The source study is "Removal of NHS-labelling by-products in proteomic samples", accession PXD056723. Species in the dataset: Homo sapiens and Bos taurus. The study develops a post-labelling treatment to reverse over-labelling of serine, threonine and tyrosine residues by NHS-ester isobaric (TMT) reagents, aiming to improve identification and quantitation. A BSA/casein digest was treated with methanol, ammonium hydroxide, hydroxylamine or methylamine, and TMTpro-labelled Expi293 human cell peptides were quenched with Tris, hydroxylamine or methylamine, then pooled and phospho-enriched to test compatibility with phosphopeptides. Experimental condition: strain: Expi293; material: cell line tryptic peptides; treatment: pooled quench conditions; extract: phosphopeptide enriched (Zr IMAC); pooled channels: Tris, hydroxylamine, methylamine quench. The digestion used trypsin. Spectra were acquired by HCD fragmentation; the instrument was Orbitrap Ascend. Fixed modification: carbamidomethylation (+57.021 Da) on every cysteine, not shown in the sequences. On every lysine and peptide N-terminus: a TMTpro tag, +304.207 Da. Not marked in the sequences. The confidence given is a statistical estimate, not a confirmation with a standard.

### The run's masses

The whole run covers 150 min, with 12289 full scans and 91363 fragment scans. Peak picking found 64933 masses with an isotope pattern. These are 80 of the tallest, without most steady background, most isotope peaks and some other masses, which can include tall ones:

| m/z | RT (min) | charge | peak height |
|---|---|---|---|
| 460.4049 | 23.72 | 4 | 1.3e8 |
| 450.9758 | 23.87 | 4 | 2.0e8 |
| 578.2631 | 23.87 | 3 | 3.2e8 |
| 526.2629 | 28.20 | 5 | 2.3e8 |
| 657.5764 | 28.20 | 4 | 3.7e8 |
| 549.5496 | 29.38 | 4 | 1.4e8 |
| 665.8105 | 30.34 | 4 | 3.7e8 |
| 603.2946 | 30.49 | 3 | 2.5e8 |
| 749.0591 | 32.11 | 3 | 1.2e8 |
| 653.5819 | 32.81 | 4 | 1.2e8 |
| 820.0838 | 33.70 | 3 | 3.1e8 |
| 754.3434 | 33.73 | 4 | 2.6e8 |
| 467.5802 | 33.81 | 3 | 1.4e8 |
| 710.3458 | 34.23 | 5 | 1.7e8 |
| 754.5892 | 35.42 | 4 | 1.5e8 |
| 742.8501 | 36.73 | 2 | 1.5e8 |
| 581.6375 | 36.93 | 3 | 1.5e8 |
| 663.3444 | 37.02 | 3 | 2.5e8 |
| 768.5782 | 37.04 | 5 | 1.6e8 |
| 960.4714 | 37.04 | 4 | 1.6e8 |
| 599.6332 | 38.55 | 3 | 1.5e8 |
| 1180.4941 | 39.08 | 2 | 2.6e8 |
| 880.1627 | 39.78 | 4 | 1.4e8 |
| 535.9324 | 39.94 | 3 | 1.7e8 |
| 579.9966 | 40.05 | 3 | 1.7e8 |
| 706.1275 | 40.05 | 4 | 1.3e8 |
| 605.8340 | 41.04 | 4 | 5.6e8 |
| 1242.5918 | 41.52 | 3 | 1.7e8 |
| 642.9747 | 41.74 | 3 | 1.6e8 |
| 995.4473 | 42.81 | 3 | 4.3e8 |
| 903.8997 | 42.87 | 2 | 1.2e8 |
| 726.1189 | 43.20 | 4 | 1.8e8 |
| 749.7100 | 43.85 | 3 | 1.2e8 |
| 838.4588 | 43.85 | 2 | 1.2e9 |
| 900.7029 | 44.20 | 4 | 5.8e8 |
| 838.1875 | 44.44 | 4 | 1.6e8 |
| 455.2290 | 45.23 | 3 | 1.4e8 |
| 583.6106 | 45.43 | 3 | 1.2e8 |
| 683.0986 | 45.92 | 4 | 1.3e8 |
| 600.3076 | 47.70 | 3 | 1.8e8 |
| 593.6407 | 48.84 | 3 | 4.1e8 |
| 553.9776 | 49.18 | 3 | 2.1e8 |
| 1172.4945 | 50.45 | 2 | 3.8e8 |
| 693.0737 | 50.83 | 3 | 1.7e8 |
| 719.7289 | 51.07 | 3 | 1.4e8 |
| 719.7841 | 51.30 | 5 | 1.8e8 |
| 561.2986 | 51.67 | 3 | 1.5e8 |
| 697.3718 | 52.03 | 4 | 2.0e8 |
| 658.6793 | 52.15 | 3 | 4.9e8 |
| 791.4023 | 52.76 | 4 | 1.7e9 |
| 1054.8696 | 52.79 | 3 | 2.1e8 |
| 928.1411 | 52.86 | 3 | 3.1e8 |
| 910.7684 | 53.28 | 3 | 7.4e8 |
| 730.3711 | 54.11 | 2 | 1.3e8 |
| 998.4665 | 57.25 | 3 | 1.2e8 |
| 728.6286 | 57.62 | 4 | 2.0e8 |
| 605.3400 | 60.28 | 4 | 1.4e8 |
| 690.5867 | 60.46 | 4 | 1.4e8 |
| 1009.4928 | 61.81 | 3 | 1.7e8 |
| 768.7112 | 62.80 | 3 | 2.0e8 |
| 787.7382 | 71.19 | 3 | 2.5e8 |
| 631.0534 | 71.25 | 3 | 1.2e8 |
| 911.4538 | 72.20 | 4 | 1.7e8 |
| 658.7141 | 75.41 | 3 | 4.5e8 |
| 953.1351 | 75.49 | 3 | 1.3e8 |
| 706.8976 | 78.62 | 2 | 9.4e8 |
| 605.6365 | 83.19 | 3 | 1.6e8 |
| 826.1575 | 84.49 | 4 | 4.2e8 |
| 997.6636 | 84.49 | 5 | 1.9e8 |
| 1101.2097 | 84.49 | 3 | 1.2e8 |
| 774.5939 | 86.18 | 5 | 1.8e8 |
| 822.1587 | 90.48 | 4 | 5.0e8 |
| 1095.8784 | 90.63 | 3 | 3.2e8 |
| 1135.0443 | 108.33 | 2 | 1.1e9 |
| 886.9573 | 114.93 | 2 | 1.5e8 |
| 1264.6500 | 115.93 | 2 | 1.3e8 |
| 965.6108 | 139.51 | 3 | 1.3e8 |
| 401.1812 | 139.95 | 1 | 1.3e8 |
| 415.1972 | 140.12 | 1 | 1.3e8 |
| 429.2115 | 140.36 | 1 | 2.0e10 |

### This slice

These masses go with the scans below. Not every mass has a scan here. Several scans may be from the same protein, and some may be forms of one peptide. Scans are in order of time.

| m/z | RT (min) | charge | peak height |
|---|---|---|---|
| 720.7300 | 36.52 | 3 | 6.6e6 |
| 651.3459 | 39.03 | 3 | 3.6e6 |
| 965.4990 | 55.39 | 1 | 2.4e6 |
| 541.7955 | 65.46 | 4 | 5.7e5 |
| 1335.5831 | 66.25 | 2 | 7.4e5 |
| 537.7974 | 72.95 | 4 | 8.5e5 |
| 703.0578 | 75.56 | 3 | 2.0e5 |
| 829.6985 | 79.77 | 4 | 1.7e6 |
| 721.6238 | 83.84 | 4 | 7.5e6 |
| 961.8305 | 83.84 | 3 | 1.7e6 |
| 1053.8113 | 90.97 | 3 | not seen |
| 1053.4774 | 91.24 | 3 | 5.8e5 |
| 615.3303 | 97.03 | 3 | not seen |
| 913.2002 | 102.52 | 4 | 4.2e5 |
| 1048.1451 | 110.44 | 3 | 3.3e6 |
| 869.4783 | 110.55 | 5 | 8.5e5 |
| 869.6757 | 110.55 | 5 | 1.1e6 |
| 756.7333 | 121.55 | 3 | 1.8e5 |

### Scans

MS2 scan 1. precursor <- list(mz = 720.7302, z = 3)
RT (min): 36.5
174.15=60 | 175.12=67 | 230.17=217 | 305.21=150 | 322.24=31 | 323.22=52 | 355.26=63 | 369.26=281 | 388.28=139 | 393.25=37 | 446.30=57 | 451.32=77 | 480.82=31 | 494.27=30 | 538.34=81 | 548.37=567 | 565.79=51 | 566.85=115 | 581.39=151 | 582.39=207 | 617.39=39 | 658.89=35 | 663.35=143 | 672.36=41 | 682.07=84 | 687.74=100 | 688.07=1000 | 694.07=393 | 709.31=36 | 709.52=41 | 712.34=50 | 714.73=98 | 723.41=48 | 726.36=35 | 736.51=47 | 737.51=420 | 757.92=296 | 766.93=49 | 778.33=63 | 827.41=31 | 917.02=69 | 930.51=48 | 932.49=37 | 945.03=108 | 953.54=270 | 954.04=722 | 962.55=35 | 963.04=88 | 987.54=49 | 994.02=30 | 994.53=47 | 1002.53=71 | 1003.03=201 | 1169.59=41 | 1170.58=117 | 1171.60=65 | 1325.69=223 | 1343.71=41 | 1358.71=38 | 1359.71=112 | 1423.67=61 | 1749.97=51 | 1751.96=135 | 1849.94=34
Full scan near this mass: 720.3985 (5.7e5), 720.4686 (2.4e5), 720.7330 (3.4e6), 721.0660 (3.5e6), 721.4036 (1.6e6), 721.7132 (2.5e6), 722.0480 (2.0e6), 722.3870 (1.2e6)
Labelled peaks: 451.32 (y1 +K) | 548.37 (y2 +P) | 1423.67 (y11) | 712.34 (y11++) | 737.51 (b1 +K) | 369.26 (b1++) | 446.30 (b3++ +PG) | 538.34 (b5++ +PS) | 566.85 (b6++ +G) | 658.89 (b8++ +PS) | 723.41 (b9++ +E) | 617.39 (y3-H3PO4) | 930.51 (y6-H3PO4) | 987.54 (y7-H3PO4) | 494.27 (y7-H3PO4++) | 1325.69 (y11-H3PO4) | 663.35 (y11-H3PO4++) | 757.92 (b10-H3PO4++) | 709.52 (a1) | 688.07 (prec-H3PO4+++) | 714.73 (prec-H2O+++) | 305.21 (tag ion)
Rank 1: KPGPSGPSES[Phospho]PK (0.99)
Source protein: Chromosome alignment-maintaining phosphoprotein 1 (CHAMP1, Q96JM3)

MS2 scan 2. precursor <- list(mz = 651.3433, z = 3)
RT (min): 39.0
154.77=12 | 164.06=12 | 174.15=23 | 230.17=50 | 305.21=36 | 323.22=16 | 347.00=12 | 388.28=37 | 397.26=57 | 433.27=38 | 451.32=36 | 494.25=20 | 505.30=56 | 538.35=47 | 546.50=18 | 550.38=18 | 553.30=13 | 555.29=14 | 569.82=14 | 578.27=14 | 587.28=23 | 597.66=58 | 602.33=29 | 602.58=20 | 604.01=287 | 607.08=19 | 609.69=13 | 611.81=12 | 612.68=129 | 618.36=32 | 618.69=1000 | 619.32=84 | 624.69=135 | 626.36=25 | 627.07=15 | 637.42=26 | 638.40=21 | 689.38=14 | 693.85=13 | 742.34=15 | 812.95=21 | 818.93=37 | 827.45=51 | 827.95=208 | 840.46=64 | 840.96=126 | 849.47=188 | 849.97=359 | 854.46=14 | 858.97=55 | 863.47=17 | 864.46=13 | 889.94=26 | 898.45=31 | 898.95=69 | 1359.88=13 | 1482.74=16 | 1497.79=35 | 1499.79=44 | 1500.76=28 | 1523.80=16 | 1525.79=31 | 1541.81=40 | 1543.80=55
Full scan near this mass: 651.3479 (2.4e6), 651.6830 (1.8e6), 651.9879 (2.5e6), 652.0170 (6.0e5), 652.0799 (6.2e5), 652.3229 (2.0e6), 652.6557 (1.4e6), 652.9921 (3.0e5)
Labelled peaks: 451.32 (y1 +K) | 538.35 (y2 +S) | 637.42 (y3 +V) | 397.26 (y4++ +R) | 505.30 (y6++ +TD) | 569.82 (y7++ +E) | 626.36 (y8++ +I) | 433.27 (b1 +Q) | 618.69 (prec-H3PO4+++) | 305.21 (tag ion)
Rank 1: QTS[Phospho]IETDRVSK (0.55) or QT[Phospho]SIETDRVSK (0.40)
These differ only in where the modification sits.
Source protein: Rab5 GDP/GTP exchange factor (RABGEF1, Q9UJ41)

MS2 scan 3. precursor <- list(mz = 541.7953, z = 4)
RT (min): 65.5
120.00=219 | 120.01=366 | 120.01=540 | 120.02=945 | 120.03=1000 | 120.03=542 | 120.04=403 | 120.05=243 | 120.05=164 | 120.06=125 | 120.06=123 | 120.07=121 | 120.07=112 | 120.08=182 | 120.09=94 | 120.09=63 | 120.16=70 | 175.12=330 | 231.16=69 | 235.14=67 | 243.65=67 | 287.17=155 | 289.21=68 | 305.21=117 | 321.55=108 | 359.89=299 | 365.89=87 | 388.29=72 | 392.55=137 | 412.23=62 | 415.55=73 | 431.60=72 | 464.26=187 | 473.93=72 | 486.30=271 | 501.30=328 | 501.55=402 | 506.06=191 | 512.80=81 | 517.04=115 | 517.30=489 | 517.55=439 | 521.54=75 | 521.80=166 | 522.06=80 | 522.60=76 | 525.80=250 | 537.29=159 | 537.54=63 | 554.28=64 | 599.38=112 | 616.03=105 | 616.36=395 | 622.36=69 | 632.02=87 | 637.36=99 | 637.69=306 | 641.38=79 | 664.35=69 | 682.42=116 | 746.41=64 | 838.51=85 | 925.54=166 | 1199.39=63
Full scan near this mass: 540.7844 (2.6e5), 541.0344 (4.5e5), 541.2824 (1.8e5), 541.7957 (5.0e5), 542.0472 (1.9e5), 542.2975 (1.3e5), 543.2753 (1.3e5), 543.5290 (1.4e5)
Labelled peaks: 175.12 (y1 +R) | 486.30 (y4 +PTL) | 243.65 (y4++) | 599.38 (y5 +L) | 746.41 (y6 +M[Oxidation]) | 231.16 (b1++ +R) | 365.89 (b4+++ +KSD) | 522.60 (b8+++) | 235.14 (y4-NH3++) | 682.42 (y6-CH4SO) | 838.51 (y8-CH4SO) | 517.30 (prec-H3PO4++++) | 525.80 (prec-CH4SO++++) | 537.29 (prec-H2O++++) | 537.54 (prec-NH3++++) | 305.21 (tag ion) | 517.55 (prec-H3PO4++++ isotope)
Rank 1: RKSDS[Phospho]GVM[Oxidation]LPTLR (0.60) or RKS[Phospho]DSGVM[Oxidation]LPTLR (0.30)
These differ only in where the modification sits.
Source protein: DENN domain-containing protein 5B (DENND5B, Q6ZUT9)

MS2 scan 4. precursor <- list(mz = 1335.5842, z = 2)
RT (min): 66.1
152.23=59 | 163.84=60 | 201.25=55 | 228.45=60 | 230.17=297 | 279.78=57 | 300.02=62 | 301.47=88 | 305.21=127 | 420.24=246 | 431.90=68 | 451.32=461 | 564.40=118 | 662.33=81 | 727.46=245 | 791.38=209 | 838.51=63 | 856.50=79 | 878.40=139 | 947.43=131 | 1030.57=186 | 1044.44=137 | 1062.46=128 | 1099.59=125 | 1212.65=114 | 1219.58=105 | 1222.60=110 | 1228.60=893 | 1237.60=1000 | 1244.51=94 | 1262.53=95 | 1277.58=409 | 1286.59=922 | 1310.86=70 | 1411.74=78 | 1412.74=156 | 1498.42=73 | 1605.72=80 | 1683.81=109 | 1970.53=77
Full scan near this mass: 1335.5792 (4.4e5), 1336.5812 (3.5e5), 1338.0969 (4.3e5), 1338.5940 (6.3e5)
Labelled peaks: 451.32 (y1 +K) | 564.40 (y2 +I) | 727.46 (y3 +Y) | 856.50 (y4 +E) | 1030.57 (y6 +SS) | 420.24 (b1 +D) | 662.33 (b3 +NQ) | 791.38 (b4 +E) | 878.40 (b5 +S) | 1099.59 (y7-H3PO4) | 1412.74 (y10-H3PO4) | 947.43 (b6-H3PO4) | 1062.46 (b7-H3PO4) | 1262.53 (b9-H3PO4) | 1286.59 (prec-H3PO4++) | 305.21 (tag ion)
Rank 1: DNQESS[Phospho]DAELS[Phospho]SSEYIK (0.90) or DNQES[Phospho]SDAELS[Phospho]SSEYIK (0.05)
These differ only in where the modification sits.
Source protein: Chromosome alignment-maintaining phosphoprotein 1 (CHAMP1, Q96JM3)

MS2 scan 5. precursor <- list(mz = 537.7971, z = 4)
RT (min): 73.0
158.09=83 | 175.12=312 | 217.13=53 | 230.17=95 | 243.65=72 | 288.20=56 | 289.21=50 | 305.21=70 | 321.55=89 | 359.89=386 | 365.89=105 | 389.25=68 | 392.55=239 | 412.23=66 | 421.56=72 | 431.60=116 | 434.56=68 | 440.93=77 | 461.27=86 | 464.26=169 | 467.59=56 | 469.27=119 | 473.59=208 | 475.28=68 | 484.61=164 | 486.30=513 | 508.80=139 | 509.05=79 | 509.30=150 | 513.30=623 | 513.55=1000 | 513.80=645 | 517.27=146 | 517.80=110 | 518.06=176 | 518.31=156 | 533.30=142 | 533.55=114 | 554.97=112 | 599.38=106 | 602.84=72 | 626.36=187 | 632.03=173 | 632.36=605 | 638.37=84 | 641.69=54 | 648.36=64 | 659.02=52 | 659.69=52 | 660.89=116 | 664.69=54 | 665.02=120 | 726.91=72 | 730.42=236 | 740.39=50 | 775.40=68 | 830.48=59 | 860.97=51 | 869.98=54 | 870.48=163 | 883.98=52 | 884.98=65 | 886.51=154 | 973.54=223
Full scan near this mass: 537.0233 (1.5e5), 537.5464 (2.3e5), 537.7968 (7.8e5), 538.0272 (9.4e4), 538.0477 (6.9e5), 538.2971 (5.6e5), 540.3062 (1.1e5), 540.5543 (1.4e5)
Labelled peaks: 175.12 (y1 +R) | 288.20 (y2 +L) | 389.25 (y3 +T) | 486.30 (y4 +P) | 243.65 (y4++) | 599.38 (y5 +L) | 730.42 (y6 +M) | 886.51 (y8 +GV) | 973.54 (y9 +S) | 392.55 (b4+++) | 421.56 (b5+++ +S) | 473.59 (b7+++ +GV) | 775.40 (b8++ +M) | 517.27 (b8+++) | 554.97 (b9+++ +L) | 158.09 (y1-NH3) | 469.27 (y4-NH3) | 660.89 (b7-H3PO4++) | 513.30 (prec-H3PO4++++) | 533.30 (prec-H2O++++) | 305.21 (tag ion) | 513.55 (prec-H3PO4++++ isotope) | 513.80 (prec-H3PO4++++ 2nd isotope) | 533.55 (prec-H2O++++ isotope)
Rank 1: RKS[Phospho]DSGVMLPTLR (0.75) or RKSDS[Phospho]GVMLPTLR (0.25)
These differ only in where the modification sits.
Source protein: DENN domain-containing protein 5B (DENND5B, Q6ZUT9)

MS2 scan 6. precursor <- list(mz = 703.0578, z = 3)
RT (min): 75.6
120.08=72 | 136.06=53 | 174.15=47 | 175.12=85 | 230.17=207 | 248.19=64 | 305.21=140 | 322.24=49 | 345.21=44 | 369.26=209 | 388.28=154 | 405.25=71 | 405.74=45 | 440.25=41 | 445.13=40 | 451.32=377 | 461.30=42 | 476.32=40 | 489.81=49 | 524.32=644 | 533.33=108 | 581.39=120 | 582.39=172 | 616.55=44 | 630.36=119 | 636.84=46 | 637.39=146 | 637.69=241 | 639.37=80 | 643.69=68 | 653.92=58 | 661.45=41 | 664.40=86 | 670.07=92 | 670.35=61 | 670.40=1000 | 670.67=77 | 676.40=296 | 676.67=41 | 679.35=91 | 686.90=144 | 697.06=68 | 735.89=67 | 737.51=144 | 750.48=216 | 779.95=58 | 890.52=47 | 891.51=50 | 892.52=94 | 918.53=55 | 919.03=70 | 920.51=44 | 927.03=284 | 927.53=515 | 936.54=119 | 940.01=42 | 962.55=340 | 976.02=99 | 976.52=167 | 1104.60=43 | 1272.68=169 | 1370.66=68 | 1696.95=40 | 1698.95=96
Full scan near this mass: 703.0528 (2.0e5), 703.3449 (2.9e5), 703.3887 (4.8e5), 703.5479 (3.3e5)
Labelled peaks: 451.32 (y1 +K) | 637.39 (y2 +W) | 750.48 (y3 +L) | 962.55 (y5 +PD) | 1370.66 (y9) | 737.51 (b1 +K) | 369.26 (b1++) | 461.30 (b3++ +PS) | 489.81 (b4++ +G) | 679.35 (b7++ +S[Phospho]PD) | 735.89 (b8++ +L) | 1272.68 (y9-H3PO4) | 636.84 (y9-H3PO4++) | 524.32 (b5-H3PO4++) | 630.36 (b7-H3PO4++) | 686.90 (b8-H3PO4++) | 779.95 (b9-H3PO4++) | 670.40 (prec-H3PO4+++) | 697.06 (prec-H2O+++) | 305.21 (tag ion)
Rank 1: KPSGS[Phospho]PDLWK (0.99)
Source protein: Chromosome alignment-maintaining phosphoprotein 1 (CHAMP1, Q96JM3)

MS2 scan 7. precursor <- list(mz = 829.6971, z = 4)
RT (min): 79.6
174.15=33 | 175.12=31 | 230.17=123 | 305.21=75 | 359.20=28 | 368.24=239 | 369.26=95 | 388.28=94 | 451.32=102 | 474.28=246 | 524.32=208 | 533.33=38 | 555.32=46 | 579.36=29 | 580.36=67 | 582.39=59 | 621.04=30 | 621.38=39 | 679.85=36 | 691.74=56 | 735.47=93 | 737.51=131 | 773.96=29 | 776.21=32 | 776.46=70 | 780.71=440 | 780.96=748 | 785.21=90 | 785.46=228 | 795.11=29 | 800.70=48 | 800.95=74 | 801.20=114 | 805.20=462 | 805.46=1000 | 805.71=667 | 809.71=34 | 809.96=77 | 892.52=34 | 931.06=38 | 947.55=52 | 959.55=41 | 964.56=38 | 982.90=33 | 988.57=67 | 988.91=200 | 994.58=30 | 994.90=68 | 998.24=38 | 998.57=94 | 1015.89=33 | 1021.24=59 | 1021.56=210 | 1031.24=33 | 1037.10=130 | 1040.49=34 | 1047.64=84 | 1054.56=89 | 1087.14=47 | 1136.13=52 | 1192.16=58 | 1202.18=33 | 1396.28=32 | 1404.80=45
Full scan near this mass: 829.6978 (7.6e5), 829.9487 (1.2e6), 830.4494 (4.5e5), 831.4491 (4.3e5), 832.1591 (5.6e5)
Compared with scan 6, this peptide measures about 1208.61 Da heavier. Recurring here: scan 6's b1, b1++ and y1.
Labelled peaks: 451.32 (y1 +K) | 735.47 (y3 +QR) | 368.24 (y3++) | 947.55 (y5 +PD) | 474.28 (y5++) | 737.51 (b1 +K) | 369.26 (b1++) | 931.06 (y10-H3PO4++) | 988.57 (y11-H3PO4++) | 1037.10 (y12-H3PO4++) | 1047.64 (b5-H3PO4) | 524.32 (b5-H3PO4++) | 1136.13 (b12-H3PO4++) | 805.20 (prec-H3PO4++++) | 305.21 (tag ion) | 805.46 (prec-H3PO4++++ isotope) | 805.71 (prec-H3PO4++++ 2nd isotope)
Rank 1: KPSGS[Phospho]PDLWKLS[Phospho]PDQRK (0.80) or KPS[Phospho]GSPDLWKLS[Phospho]PDQRK (0.10)
These differ only in where the modification sits.
Source protein: Chromosome alignment-maintaining phosphoprotein 1 (CHAMP1, Q96JM3)

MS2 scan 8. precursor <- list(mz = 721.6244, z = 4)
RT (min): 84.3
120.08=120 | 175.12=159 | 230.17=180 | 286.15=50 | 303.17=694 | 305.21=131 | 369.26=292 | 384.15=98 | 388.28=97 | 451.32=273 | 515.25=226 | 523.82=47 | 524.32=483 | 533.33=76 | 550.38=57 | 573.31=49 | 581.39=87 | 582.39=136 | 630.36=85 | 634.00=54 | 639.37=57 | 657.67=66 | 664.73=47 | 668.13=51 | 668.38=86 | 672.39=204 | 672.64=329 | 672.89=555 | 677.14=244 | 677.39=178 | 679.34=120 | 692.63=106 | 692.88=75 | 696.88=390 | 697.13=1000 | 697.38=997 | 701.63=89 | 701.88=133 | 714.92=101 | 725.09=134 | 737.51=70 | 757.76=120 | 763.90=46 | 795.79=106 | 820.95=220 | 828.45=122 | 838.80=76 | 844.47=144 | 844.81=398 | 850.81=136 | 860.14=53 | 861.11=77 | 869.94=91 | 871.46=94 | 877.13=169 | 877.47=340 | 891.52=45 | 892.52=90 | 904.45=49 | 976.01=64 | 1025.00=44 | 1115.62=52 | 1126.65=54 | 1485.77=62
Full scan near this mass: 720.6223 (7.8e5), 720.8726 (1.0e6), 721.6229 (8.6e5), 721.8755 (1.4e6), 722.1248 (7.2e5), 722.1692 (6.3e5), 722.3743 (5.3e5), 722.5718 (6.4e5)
Compared with scan 6, this peptide measures about 776.32 Da heavier. Shared peaks include scan 6's b1, b1++ and b7++.
Labelled peaks: 175.12 (y1 +R) | 303.17 (y2 +Q) | 515.25 (y4 +PD) | 763.90 (y9++) | 869.94 (y11++ +PD) | 737.51 (b1 +K) | 369.26 (b1++) | 573.31 (b5++) | 679.34 (b7++ +PD) | 861.11 (b14+++) | 286.15 (y2-NH3) | 714.92 (y9-H3PO4++) | 820.95 (y11-H3PO4++) | 904.45 (y12-H3PO4++) | 1025.00 (y15-H3PO4++) | 524.32 (b5-H3PO4++) | 630.36 (b7-H3PO4++) | 697.13 (prec-H3PO4++++) | 305.21 (tag ion) | 697.38 (prec-H3PO4++++ isotope)
Rank 1: KPSGS[Phospho]PDLWKLS[Phospho]PDQR (0.85)
Source protein: Chromosome alignment-maintaining phosphoprotein 1 (CHAMP1, Q96JM3)

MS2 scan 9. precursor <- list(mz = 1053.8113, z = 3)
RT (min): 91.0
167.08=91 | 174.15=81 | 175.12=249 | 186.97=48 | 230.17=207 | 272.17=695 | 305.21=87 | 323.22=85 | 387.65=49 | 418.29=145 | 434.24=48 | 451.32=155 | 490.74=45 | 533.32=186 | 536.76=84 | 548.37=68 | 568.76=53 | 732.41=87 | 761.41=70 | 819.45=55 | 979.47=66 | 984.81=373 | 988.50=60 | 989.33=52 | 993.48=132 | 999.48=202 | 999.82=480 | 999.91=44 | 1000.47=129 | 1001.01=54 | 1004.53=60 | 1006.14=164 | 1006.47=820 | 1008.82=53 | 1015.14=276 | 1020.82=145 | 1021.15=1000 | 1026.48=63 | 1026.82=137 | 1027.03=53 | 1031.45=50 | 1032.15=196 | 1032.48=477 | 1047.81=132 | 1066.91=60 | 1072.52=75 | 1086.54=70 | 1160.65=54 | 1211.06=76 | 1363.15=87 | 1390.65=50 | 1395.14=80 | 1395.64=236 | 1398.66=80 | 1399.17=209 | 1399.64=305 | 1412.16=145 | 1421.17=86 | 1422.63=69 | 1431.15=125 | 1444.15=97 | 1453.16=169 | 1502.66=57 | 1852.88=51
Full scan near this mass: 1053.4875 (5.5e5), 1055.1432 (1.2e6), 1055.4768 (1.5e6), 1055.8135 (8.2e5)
Labelled peaks: 175.12 (y1 +R) | 272.17 (y2 +P) | 418.29 (b1 +L) | 533.32 (b2 +D) | 732.41 (b4 +AQ) | 819.45 (b5 +S) | 1395.14 (b22-H3PO4++) | 1020.82 (prec-H3PO4+++) | 1032.15 (prec-CH4SO+++) | 1047.81 (prec-NH3+++) | 305.21 (tag ion) | 1021.15 (prec-H3PO4+++ isotope) | 1032.48 (prec-CH4SO+++ isotope) | 1395.64 (b22-H3PO4++ isotope)
Rank 1: LDAQSLNLSQEDFDRYM[Oxidation]SGQTS[Phospho]PR selected as M+1 (0.50) or LDAQSLNLSQEDFDRYM[Oxidation]S[Phospho]GQTSPR selected as M+1 (0.05) or LDAQSLNLS[Phospho]QEDFDRYM[Oxidation]SGQTSPR selected as M+1 (0.05) or LDAQSLNLSQEDFDRY[Phospho]M[Oxidation]SGQTSPR selected as M+1 (0.05)
These differ only in where the modification sits.
Source protein: Rab5 GDP/GTP exchange factor (RABGEF1, Q9UJ41), if the peptide is right

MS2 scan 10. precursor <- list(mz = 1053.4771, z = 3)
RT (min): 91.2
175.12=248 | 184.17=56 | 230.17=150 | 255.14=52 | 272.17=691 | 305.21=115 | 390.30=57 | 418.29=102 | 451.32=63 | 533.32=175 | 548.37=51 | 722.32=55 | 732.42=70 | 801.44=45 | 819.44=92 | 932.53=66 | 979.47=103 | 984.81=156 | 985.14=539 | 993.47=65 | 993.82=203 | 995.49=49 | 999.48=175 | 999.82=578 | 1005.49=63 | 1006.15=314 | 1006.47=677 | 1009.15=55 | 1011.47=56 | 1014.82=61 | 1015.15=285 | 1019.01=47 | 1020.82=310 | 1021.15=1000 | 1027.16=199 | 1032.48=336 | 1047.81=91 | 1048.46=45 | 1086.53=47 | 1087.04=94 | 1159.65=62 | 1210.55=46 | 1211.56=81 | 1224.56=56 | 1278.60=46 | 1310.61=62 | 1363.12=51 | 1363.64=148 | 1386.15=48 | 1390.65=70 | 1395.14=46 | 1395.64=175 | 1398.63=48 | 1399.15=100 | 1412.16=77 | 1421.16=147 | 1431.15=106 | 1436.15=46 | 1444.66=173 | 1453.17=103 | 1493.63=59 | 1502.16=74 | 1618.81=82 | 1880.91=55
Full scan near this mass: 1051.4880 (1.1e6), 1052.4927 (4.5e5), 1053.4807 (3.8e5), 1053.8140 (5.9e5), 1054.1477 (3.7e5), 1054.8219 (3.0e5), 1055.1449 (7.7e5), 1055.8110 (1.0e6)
Labelled peaks: 175.12 (y1 +R) | 272.17 (y2 +P) | 418.29 (b1 +L) | 533.32 (b2 +D) | 732.42 (b4 +AQ) | 819.44 (b5 +S) | 932.53 (b6 +L) | 1159.65 (b8 +NL) | 1618.81 (b12) | 1880.91 (b14 +FD) | 1019.01 (b15++ +R) | 255.14 (y2-NH3) | 801.44 (b5-H2O) | 1395.14 (b22-H3PO4++) | 390.30 (a1) | 1020.82 (prec-H3PO4+++) | 1047.81 (prec-NH3+++) | 305.21 (tag ion) | 1021.15 (prec-H3PO4+++ isotope)
Rank 1: LDAQSLNLSQEDFDRYM[Oxidation]SGQTS[Phospho]PR (0.75) or LDAQSLNLSQEDFDRYM[Oxidation]S[Phospho]GQTSPR (0.10)
These differ only in where the modification sits.
Source protein: Rab5 GDP/GTP exchange factor (RABGEF1, Q9UJ41)

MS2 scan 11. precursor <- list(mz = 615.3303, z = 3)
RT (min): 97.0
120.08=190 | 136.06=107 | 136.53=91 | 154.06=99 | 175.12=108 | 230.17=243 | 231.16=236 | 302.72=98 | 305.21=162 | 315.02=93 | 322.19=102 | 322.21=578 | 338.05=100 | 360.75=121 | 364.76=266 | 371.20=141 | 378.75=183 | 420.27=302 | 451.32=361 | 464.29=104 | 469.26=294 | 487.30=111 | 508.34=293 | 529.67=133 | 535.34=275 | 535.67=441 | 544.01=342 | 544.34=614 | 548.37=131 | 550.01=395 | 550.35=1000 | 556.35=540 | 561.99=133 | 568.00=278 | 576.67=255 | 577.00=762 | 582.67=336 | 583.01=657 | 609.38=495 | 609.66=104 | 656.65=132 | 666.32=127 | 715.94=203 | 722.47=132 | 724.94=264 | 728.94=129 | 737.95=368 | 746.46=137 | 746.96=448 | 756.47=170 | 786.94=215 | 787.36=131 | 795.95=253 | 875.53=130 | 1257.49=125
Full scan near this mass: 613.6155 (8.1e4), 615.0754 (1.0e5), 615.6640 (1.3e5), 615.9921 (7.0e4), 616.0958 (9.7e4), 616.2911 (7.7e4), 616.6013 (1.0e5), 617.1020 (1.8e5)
Labelled peaks: 451.32 (y1 +K) | 508.34 (y2 +G) | 609.38 (y3 +T) | 722.47 (y4 +L) | 231.16 (b1++ +R) | 371.20 (b3++ +LS[Phospho]) | 322.21 (b3-H3PO4++) | 378.75 (b4-H3PO4++) | 469.26 (b5-H3PO4++) | 582.67 (prec-H3PO4+++) | 609.66 (prec-NH3+++) | 305.21 (tag ion) | 583.01 (prec-H3PO4+++ isotope)
Rank 1: RLS[Phospho]IT[Phospho]SLTGK (0.80) or RLS[Phospho]ITS[Phospho]LTGK (0.15)
These differ only in where the modification sits.
Source protein: DENN domain-containing protein 5B (DENND5B, Q6ZUT9)

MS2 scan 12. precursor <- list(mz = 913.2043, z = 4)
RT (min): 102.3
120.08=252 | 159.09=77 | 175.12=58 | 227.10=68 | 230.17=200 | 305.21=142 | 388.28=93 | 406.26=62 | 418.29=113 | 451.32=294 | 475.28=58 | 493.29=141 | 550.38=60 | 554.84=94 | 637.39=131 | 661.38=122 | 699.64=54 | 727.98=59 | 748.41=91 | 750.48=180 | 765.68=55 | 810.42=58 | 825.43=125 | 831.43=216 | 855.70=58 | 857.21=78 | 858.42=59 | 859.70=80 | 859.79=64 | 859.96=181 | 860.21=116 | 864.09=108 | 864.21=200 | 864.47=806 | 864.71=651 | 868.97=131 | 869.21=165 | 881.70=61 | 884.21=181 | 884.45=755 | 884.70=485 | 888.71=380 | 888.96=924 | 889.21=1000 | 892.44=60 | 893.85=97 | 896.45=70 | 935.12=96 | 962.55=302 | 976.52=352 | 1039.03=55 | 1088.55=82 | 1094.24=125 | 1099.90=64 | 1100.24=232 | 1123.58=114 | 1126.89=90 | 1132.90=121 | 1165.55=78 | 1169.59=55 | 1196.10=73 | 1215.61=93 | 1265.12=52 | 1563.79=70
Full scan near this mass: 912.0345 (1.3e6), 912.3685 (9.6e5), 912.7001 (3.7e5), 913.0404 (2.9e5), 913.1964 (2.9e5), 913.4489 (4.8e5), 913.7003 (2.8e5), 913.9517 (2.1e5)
Labelled peaks: 451.32 (y1 +K) | 637.39 (y2 +W) | 750.48 (y3 +L) | 962.55 (y5 +PD) | 406.26 (b1 +T) | 493.29 (b2 +S) | 661.38 (b4 +PA) | 748.41 (b5 +S) | 976.52 (b7 +LD) | 1123.58 (b8 +F) | 1039.03 (b13++) | 475.28 (b2-H2O) | 888.71 (prec-H3PO4++++) | 120.08 (immonium F) | 159.09 (immonium W) | 305.21 (tag ion) | 888.96 (prec-H3PO4++++ isotope) | 889.21 (prec-H3PO4++++ 2nd isotope)
Rank 1: TSPASLDFPES[Phospho]QKSSRGGS[Phospho]PDLWK (0.35) or TSPASLDFPESQKS[Phospho]SRGGS[Phospho]PDLWK (0.20) or TSPASLDFPESQKSS[Phospho]RGGS[Phospho]PDLWK (0.20) or TSPASLDFPES[Phospho]QKS[Phospho]SRGGSPDLWK (0.10)
These differ only in where the modification sits.
Source protein: Chromosome alignment-maintaining phosphoprotein 1 (CHAMP1, Q96JM3)

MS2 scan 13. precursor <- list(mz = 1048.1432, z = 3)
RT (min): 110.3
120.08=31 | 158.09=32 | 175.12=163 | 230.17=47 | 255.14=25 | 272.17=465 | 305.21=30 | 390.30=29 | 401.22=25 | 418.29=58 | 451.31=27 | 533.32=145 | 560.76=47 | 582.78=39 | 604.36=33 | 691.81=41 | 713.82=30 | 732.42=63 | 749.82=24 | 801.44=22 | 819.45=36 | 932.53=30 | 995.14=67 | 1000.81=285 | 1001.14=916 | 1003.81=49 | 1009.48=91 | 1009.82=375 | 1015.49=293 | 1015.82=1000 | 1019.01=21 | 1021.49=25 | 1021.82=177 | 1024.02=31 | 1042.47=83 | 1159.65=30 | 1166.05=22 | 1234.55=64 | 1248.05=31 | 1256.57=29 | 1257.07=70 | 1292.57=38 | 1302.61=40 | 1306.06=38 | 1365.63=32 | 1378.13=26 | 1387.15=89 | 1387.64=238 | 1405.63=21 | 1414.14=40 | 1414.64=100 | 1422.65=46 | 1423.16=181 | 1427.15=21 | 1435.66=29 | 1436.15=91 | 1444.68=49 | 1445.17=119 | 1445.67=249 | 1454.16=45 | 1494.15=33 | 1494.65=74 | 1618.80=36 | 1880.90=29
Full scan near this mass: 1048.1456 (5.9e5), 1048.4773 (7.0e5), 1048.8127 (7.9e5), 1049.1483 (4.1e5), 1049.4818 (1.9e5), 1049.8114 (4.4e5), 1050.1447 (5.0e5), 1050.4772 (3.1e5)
Labelled peaks: 175.12 (y1 +R) | 272.17 (y2 +P) | 418.29 (b1 +L) | 533.32 (b2 +D) | 604.36 (b3 +A) | 732.42 (b4 +Q) | 819.45 (b5 +S) | 932.53 (b6 +L) | 1159.65 (b8 +NL) | 1618.80 (b12) | 1880.90 (b14 +FD) | 1019.01 (b15++ +R) | 1166.05 (b17++ +YM) | 158.09 (y1-NH3) | 255.14 (y2-NH3) | 582.78 (y10-H3PO4++) | 713.82 (y12-H3PO4++) | 1256.57 (y22-H3PO4++) | 801.44 (b5-H2O) | 1387.15 (b22-H3PO4++) | 1435.66 (b23-H3PO4++) | 390.30 (a1) | 1015.49 (prec-H3PO4+++) | 1042.47 (prec-NH3+++) | 120.08 (immonium F) | 305.21 (tag ion) | 1015.82 (prec-H3PO4+++ isotope) | 1257.07 (y22-H3PO4++ isotope) | 1387.64 (b22-H3PO4++ isotope)
Rank 1: LDAQSLNLSQEDFDRYMSGQTS[Phospho]PR (0.90) or LDAQSLNLSQEDFDRYMS[Phospho]GQTSPR (0.05)
These differ only in where the modification sits.
Source protein: Rab5 GDP/GTP exchange factor (RABGEF1, Q9UJ41)

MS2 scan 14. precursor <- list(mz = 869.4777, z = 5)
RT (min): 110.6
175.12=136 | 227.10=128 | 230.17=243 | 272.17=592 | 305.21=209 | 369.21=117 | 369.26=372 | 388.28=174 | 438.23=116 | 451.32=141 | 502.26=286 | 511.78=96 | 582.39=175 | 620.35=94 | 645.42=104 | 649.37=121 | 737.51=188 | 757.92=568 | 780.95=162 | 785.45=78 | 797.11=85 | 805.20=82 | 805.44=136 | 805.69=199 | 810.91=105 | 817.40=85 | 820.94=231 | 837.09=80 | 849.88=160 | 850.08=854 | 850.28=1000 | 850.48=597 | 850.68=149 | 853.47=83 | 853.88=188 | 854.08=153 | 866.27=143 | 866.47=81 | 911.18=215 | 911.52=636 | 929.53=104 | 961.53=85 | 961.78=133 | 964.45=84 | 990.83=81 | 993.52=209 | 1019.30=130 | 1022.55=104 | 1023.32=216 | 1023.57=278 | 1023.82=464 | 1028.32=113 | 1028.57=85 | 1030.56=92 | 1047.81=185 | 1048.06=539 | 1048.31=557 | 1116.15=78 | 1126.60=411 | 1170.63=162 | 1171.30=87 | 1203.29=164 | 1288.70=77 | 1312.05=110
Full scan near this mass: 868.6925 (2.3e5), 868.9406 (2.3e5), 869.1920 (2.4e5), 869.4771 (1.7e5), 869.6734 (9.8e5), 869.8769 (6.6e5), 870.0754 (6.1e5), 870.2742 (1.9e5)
Labelled peaks: 175.12 (y1 +R) | 272.17 (y2 +P) | 502.26 (y4 +TE) | 817.40 (y7 +SID) | 1126.60 (y10 +PVL) | 929.53 (y13++ +IWK) | 1030.56 (y15++ +SD) | 911.18 (y19+++) | 737.51 (b1 +K) | 369.26 (b1++) | 757.92 (b10-H3PO4++) | 849.88 (prec-H3PO4^5) | 305.21 (tag ion) | 911.52 (y19+++ isotope)
Rank 1: KPGPS[Phospho]GPSESPKAASDIWKPVLSIDTEPR (0.40) or KPGPSGPSES[Phospho]PKAASDIWKPVLSIDTEPR (0.40) or KPGPSGPS[Phospho]ESPKAASDIWKPVLSIDTEPR (0.10)
These differ only in where the modification sits.
Source protein: Chromosome alignment-maintaining phosphoprotein 1 (CHAMP1, Q96JM3)

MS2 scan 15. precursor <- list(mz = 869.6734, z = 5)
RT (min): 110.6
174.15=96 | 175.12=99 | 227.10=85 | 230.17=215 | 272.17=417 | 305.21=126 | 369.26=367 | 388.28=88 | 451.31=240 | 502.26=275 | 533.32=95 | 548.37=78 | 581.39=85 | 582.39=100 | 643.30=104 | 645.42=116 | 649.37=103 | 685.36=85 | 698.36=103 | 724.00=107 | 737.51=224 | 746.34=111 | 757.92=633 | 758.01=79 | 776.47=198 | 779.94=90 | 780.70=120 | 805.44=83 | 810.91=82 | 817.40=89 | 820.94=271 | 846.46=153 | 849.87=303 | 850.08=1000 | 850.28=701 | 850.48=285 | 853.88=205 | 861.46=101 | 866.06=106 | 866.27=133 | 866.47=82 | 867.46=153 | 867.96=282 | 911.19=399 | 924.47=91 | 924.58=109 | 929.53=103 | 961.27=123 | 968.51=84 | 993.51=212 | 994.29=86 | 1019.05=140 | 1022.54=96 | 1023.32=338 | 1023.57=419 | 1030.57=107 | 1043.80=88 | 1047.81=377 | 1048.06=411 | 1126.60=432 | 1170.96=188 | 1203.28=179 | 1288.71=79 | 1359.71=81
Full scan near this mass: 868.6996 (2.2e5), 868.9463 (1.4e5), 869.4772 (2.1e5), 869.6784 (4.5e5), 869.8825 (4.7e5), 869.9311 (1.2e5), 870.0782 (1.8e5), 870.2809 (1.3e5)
Labelled peaks: 175.12 (y1 +R) | 272.17 (y2 +P) | 502.26 (y4 +TE) | 817.40 (y7 +SID) | 1126.60 (y10 +PVL) | 779.94 (y11++ +K) | 929.53 (y13++ +IW) | 1030.57 (y15++ +SD) | 911.19 (y19+++) | 737.51 (b1 +K) | 369.26 (b1++) | 757.92 (b10-H3PO4++) | 849.87 (prec-H3PO4^5) | 866.06 (prec-NH3^5) | 305.21 (tag ion) | 850.08 (prec-H3PO4^5 isotope) | 850.28 (prec-H3PO4^5 2nd isotope) | 850.48 (prec-H3PO4^5 3rd isotope) | 866.27 (prec-NH3^5 isotope) | 866.47 (prec-NH3^5 2nd isotope)
Rank 1: KPGPSGPSES[Phospho]PKAASDIWKPVLSIDTEPR selected as M+1 (0.40) or KPGPS[Phospho]GPSESPKAASDIWKPVLSIDTEPR selected as M+1 (0.40) or KPGPSGPS[Phospho]ESPKAASDIWKPVLSIDTEPR selected as M+1 (0.10)
These differ only in where the modification sits.
Source protein: Chromosome alignment-maintaining phosphoprotein 1 (CHAMP1, Q96JM3)

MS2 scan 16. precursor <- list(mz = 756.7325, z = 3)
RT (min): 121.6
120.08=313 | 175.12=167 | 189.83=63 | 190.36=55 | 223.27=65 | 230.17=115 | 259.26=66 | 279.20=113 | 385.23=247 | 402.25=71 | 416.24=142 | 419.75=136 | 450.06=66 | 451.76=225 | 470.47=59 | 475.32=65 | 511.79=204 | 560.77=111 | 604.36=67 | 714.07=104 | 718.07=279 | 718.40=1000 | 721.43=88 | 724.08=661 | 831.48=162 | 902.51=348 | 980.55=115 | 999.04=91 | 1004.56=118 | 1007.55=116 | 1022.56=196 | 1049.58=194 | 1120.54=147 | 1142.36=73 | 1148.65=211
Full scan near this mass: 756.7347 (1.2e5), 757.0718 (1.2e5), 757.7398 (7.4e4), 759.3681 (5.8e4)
Labelled peaks: 175.12 (y1 +R) | 279.20 (y4++ +ILR) | 385.23 (y6++ +PD) | 1120.54 (y9 +PSS[Phospho]) | 560.77 (y9++) | 475.32 (b2 +GI) | 604.36 (b3 +E) | 718.40 (b4 +N) | 831.48 (b5 +L) | 902.51 (b6 +A) | 1049.58 (b7 +F) | 1148.65 (b8 +V) | 419.75 (y7-H3PO4++) | 1022.56 (y9-H3PO4) | 511.79 (y9-H3PO4++) | 724.08 (prec-H3PO4+++) | 120.08 (immonium F)
Rank 1: GIENLAFVPSS[Phospho]PDILRR (0.90) or GIENLAFVPS[Phospho]SPDILRR (0.05)
These differ only in where the modification sits.
Source protein: Solute carrier organic anion transporter family member 4C1 (SLCO4C1, Q6ZQN7)

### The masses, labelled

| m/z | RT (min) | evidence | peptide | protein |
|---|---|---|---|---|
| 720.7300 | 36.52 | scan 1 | KPGPSGPSES[Phospho]PK | CHAMP1 |
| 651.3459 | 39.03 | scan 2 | QTS[Phospho]IETDRVSK (site uncertain) | RABGEF1 |
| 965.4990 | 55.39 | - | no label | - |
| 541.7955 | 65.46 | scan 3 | RKSDS[Phospho]GVM[Oxidation]LPTLR (site uncertain) | DENND5B |
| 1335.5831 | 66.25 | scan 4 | DNQESS[Phospho]DAELS[Phospho]SSEYIK (site uncertain) | CHAMP1 |
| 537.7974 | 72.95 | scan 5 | RKS[Phospho]DSGVMLPTLR (site uncertain) | DENND5B |
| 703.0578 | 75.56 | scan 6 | KPSGS[Phospho]PDLWK | CHAMP1 |
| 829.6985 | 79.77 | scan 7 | KPSGS[Phospho]PDLWKLS[Phospho]PDQRK (site uncertain) | CHAMP1 |
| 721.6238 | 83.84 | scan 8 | KPSGS[Phospho]PDLWKLS[Phospho]PDQR | CHAMP1 |
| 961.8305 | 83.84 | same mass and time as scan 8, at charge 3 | KPSGS[Phospho]PDLWKLS[Phospho]PDQR | CHAMP1 |
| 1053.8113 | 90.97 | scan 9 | LDAQSLNLSQEDFDRYM[Oxidation]SGQTS[Phospho]PR selected as M+1 (uncertain) | RABGEF1, if the peptide is right |
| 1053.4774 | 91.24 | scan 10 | LDAQSLNLSQEDFDRYM[Oxidation]SGQTS[Phospho]PR (site uncertain) | RABGEF1 |
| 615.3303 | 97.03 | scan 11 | RLS[Phospho]IT[Phospho]SLTGK (site uncertain) | DENND5B |
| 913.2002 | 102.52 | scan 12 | TSPASLDFPES[Phospho]QKSSRGGS[Phospho]PDLWK (site uncertain) | CHAMP1 |
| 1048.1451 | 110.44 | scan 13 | LDAQSLNLSQEDFDRYMSGQTS[Phospho]PR (site uncertain) | RABGEF1 |
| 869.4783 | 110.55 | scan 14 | KPGPS[Phospho]GPSESPKAASDIWKPVLSIDTEPR (site uncertain) | CHAMP1 |
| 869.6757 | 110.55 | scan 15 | KPGPSGPSES[Phospho]PKAASDIWKPVLSIDTEPR selected as M+1 (site uncertain) | CHAMP1 |
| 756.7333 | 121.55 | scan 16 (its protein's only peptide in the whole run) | GIENLAFVPSS[Phospho]PDILRR (site uncertain) | SLCO4C1 (rests on one peptide) |

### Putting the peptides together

- Scans 1, 4, 6, 7, 8, 12, 14 and 15: 7 peptides of Chromosome alignment-maintaining phosphoprotein 1 (CHAMP1, Q96JM3). These scans cover residues 441-481, 498-526 and 622-638 of its 812 residues.
- Scans 2, 10 and 13: 2 peptides of Rab5 GDP/GTP exchange factor (RABGEF1, Q9UJ41). These scans cover residues 130-140 and 369-392 of its 491 residues. Scan 9 may belong here too.
- Scans 3, 5 and 11: 2 peptides of DENN domain-containing protein 5B (DENND5B, Q6ZUT9). These scans cover residues 831-843 and 1074-1083 of its 1274 residues.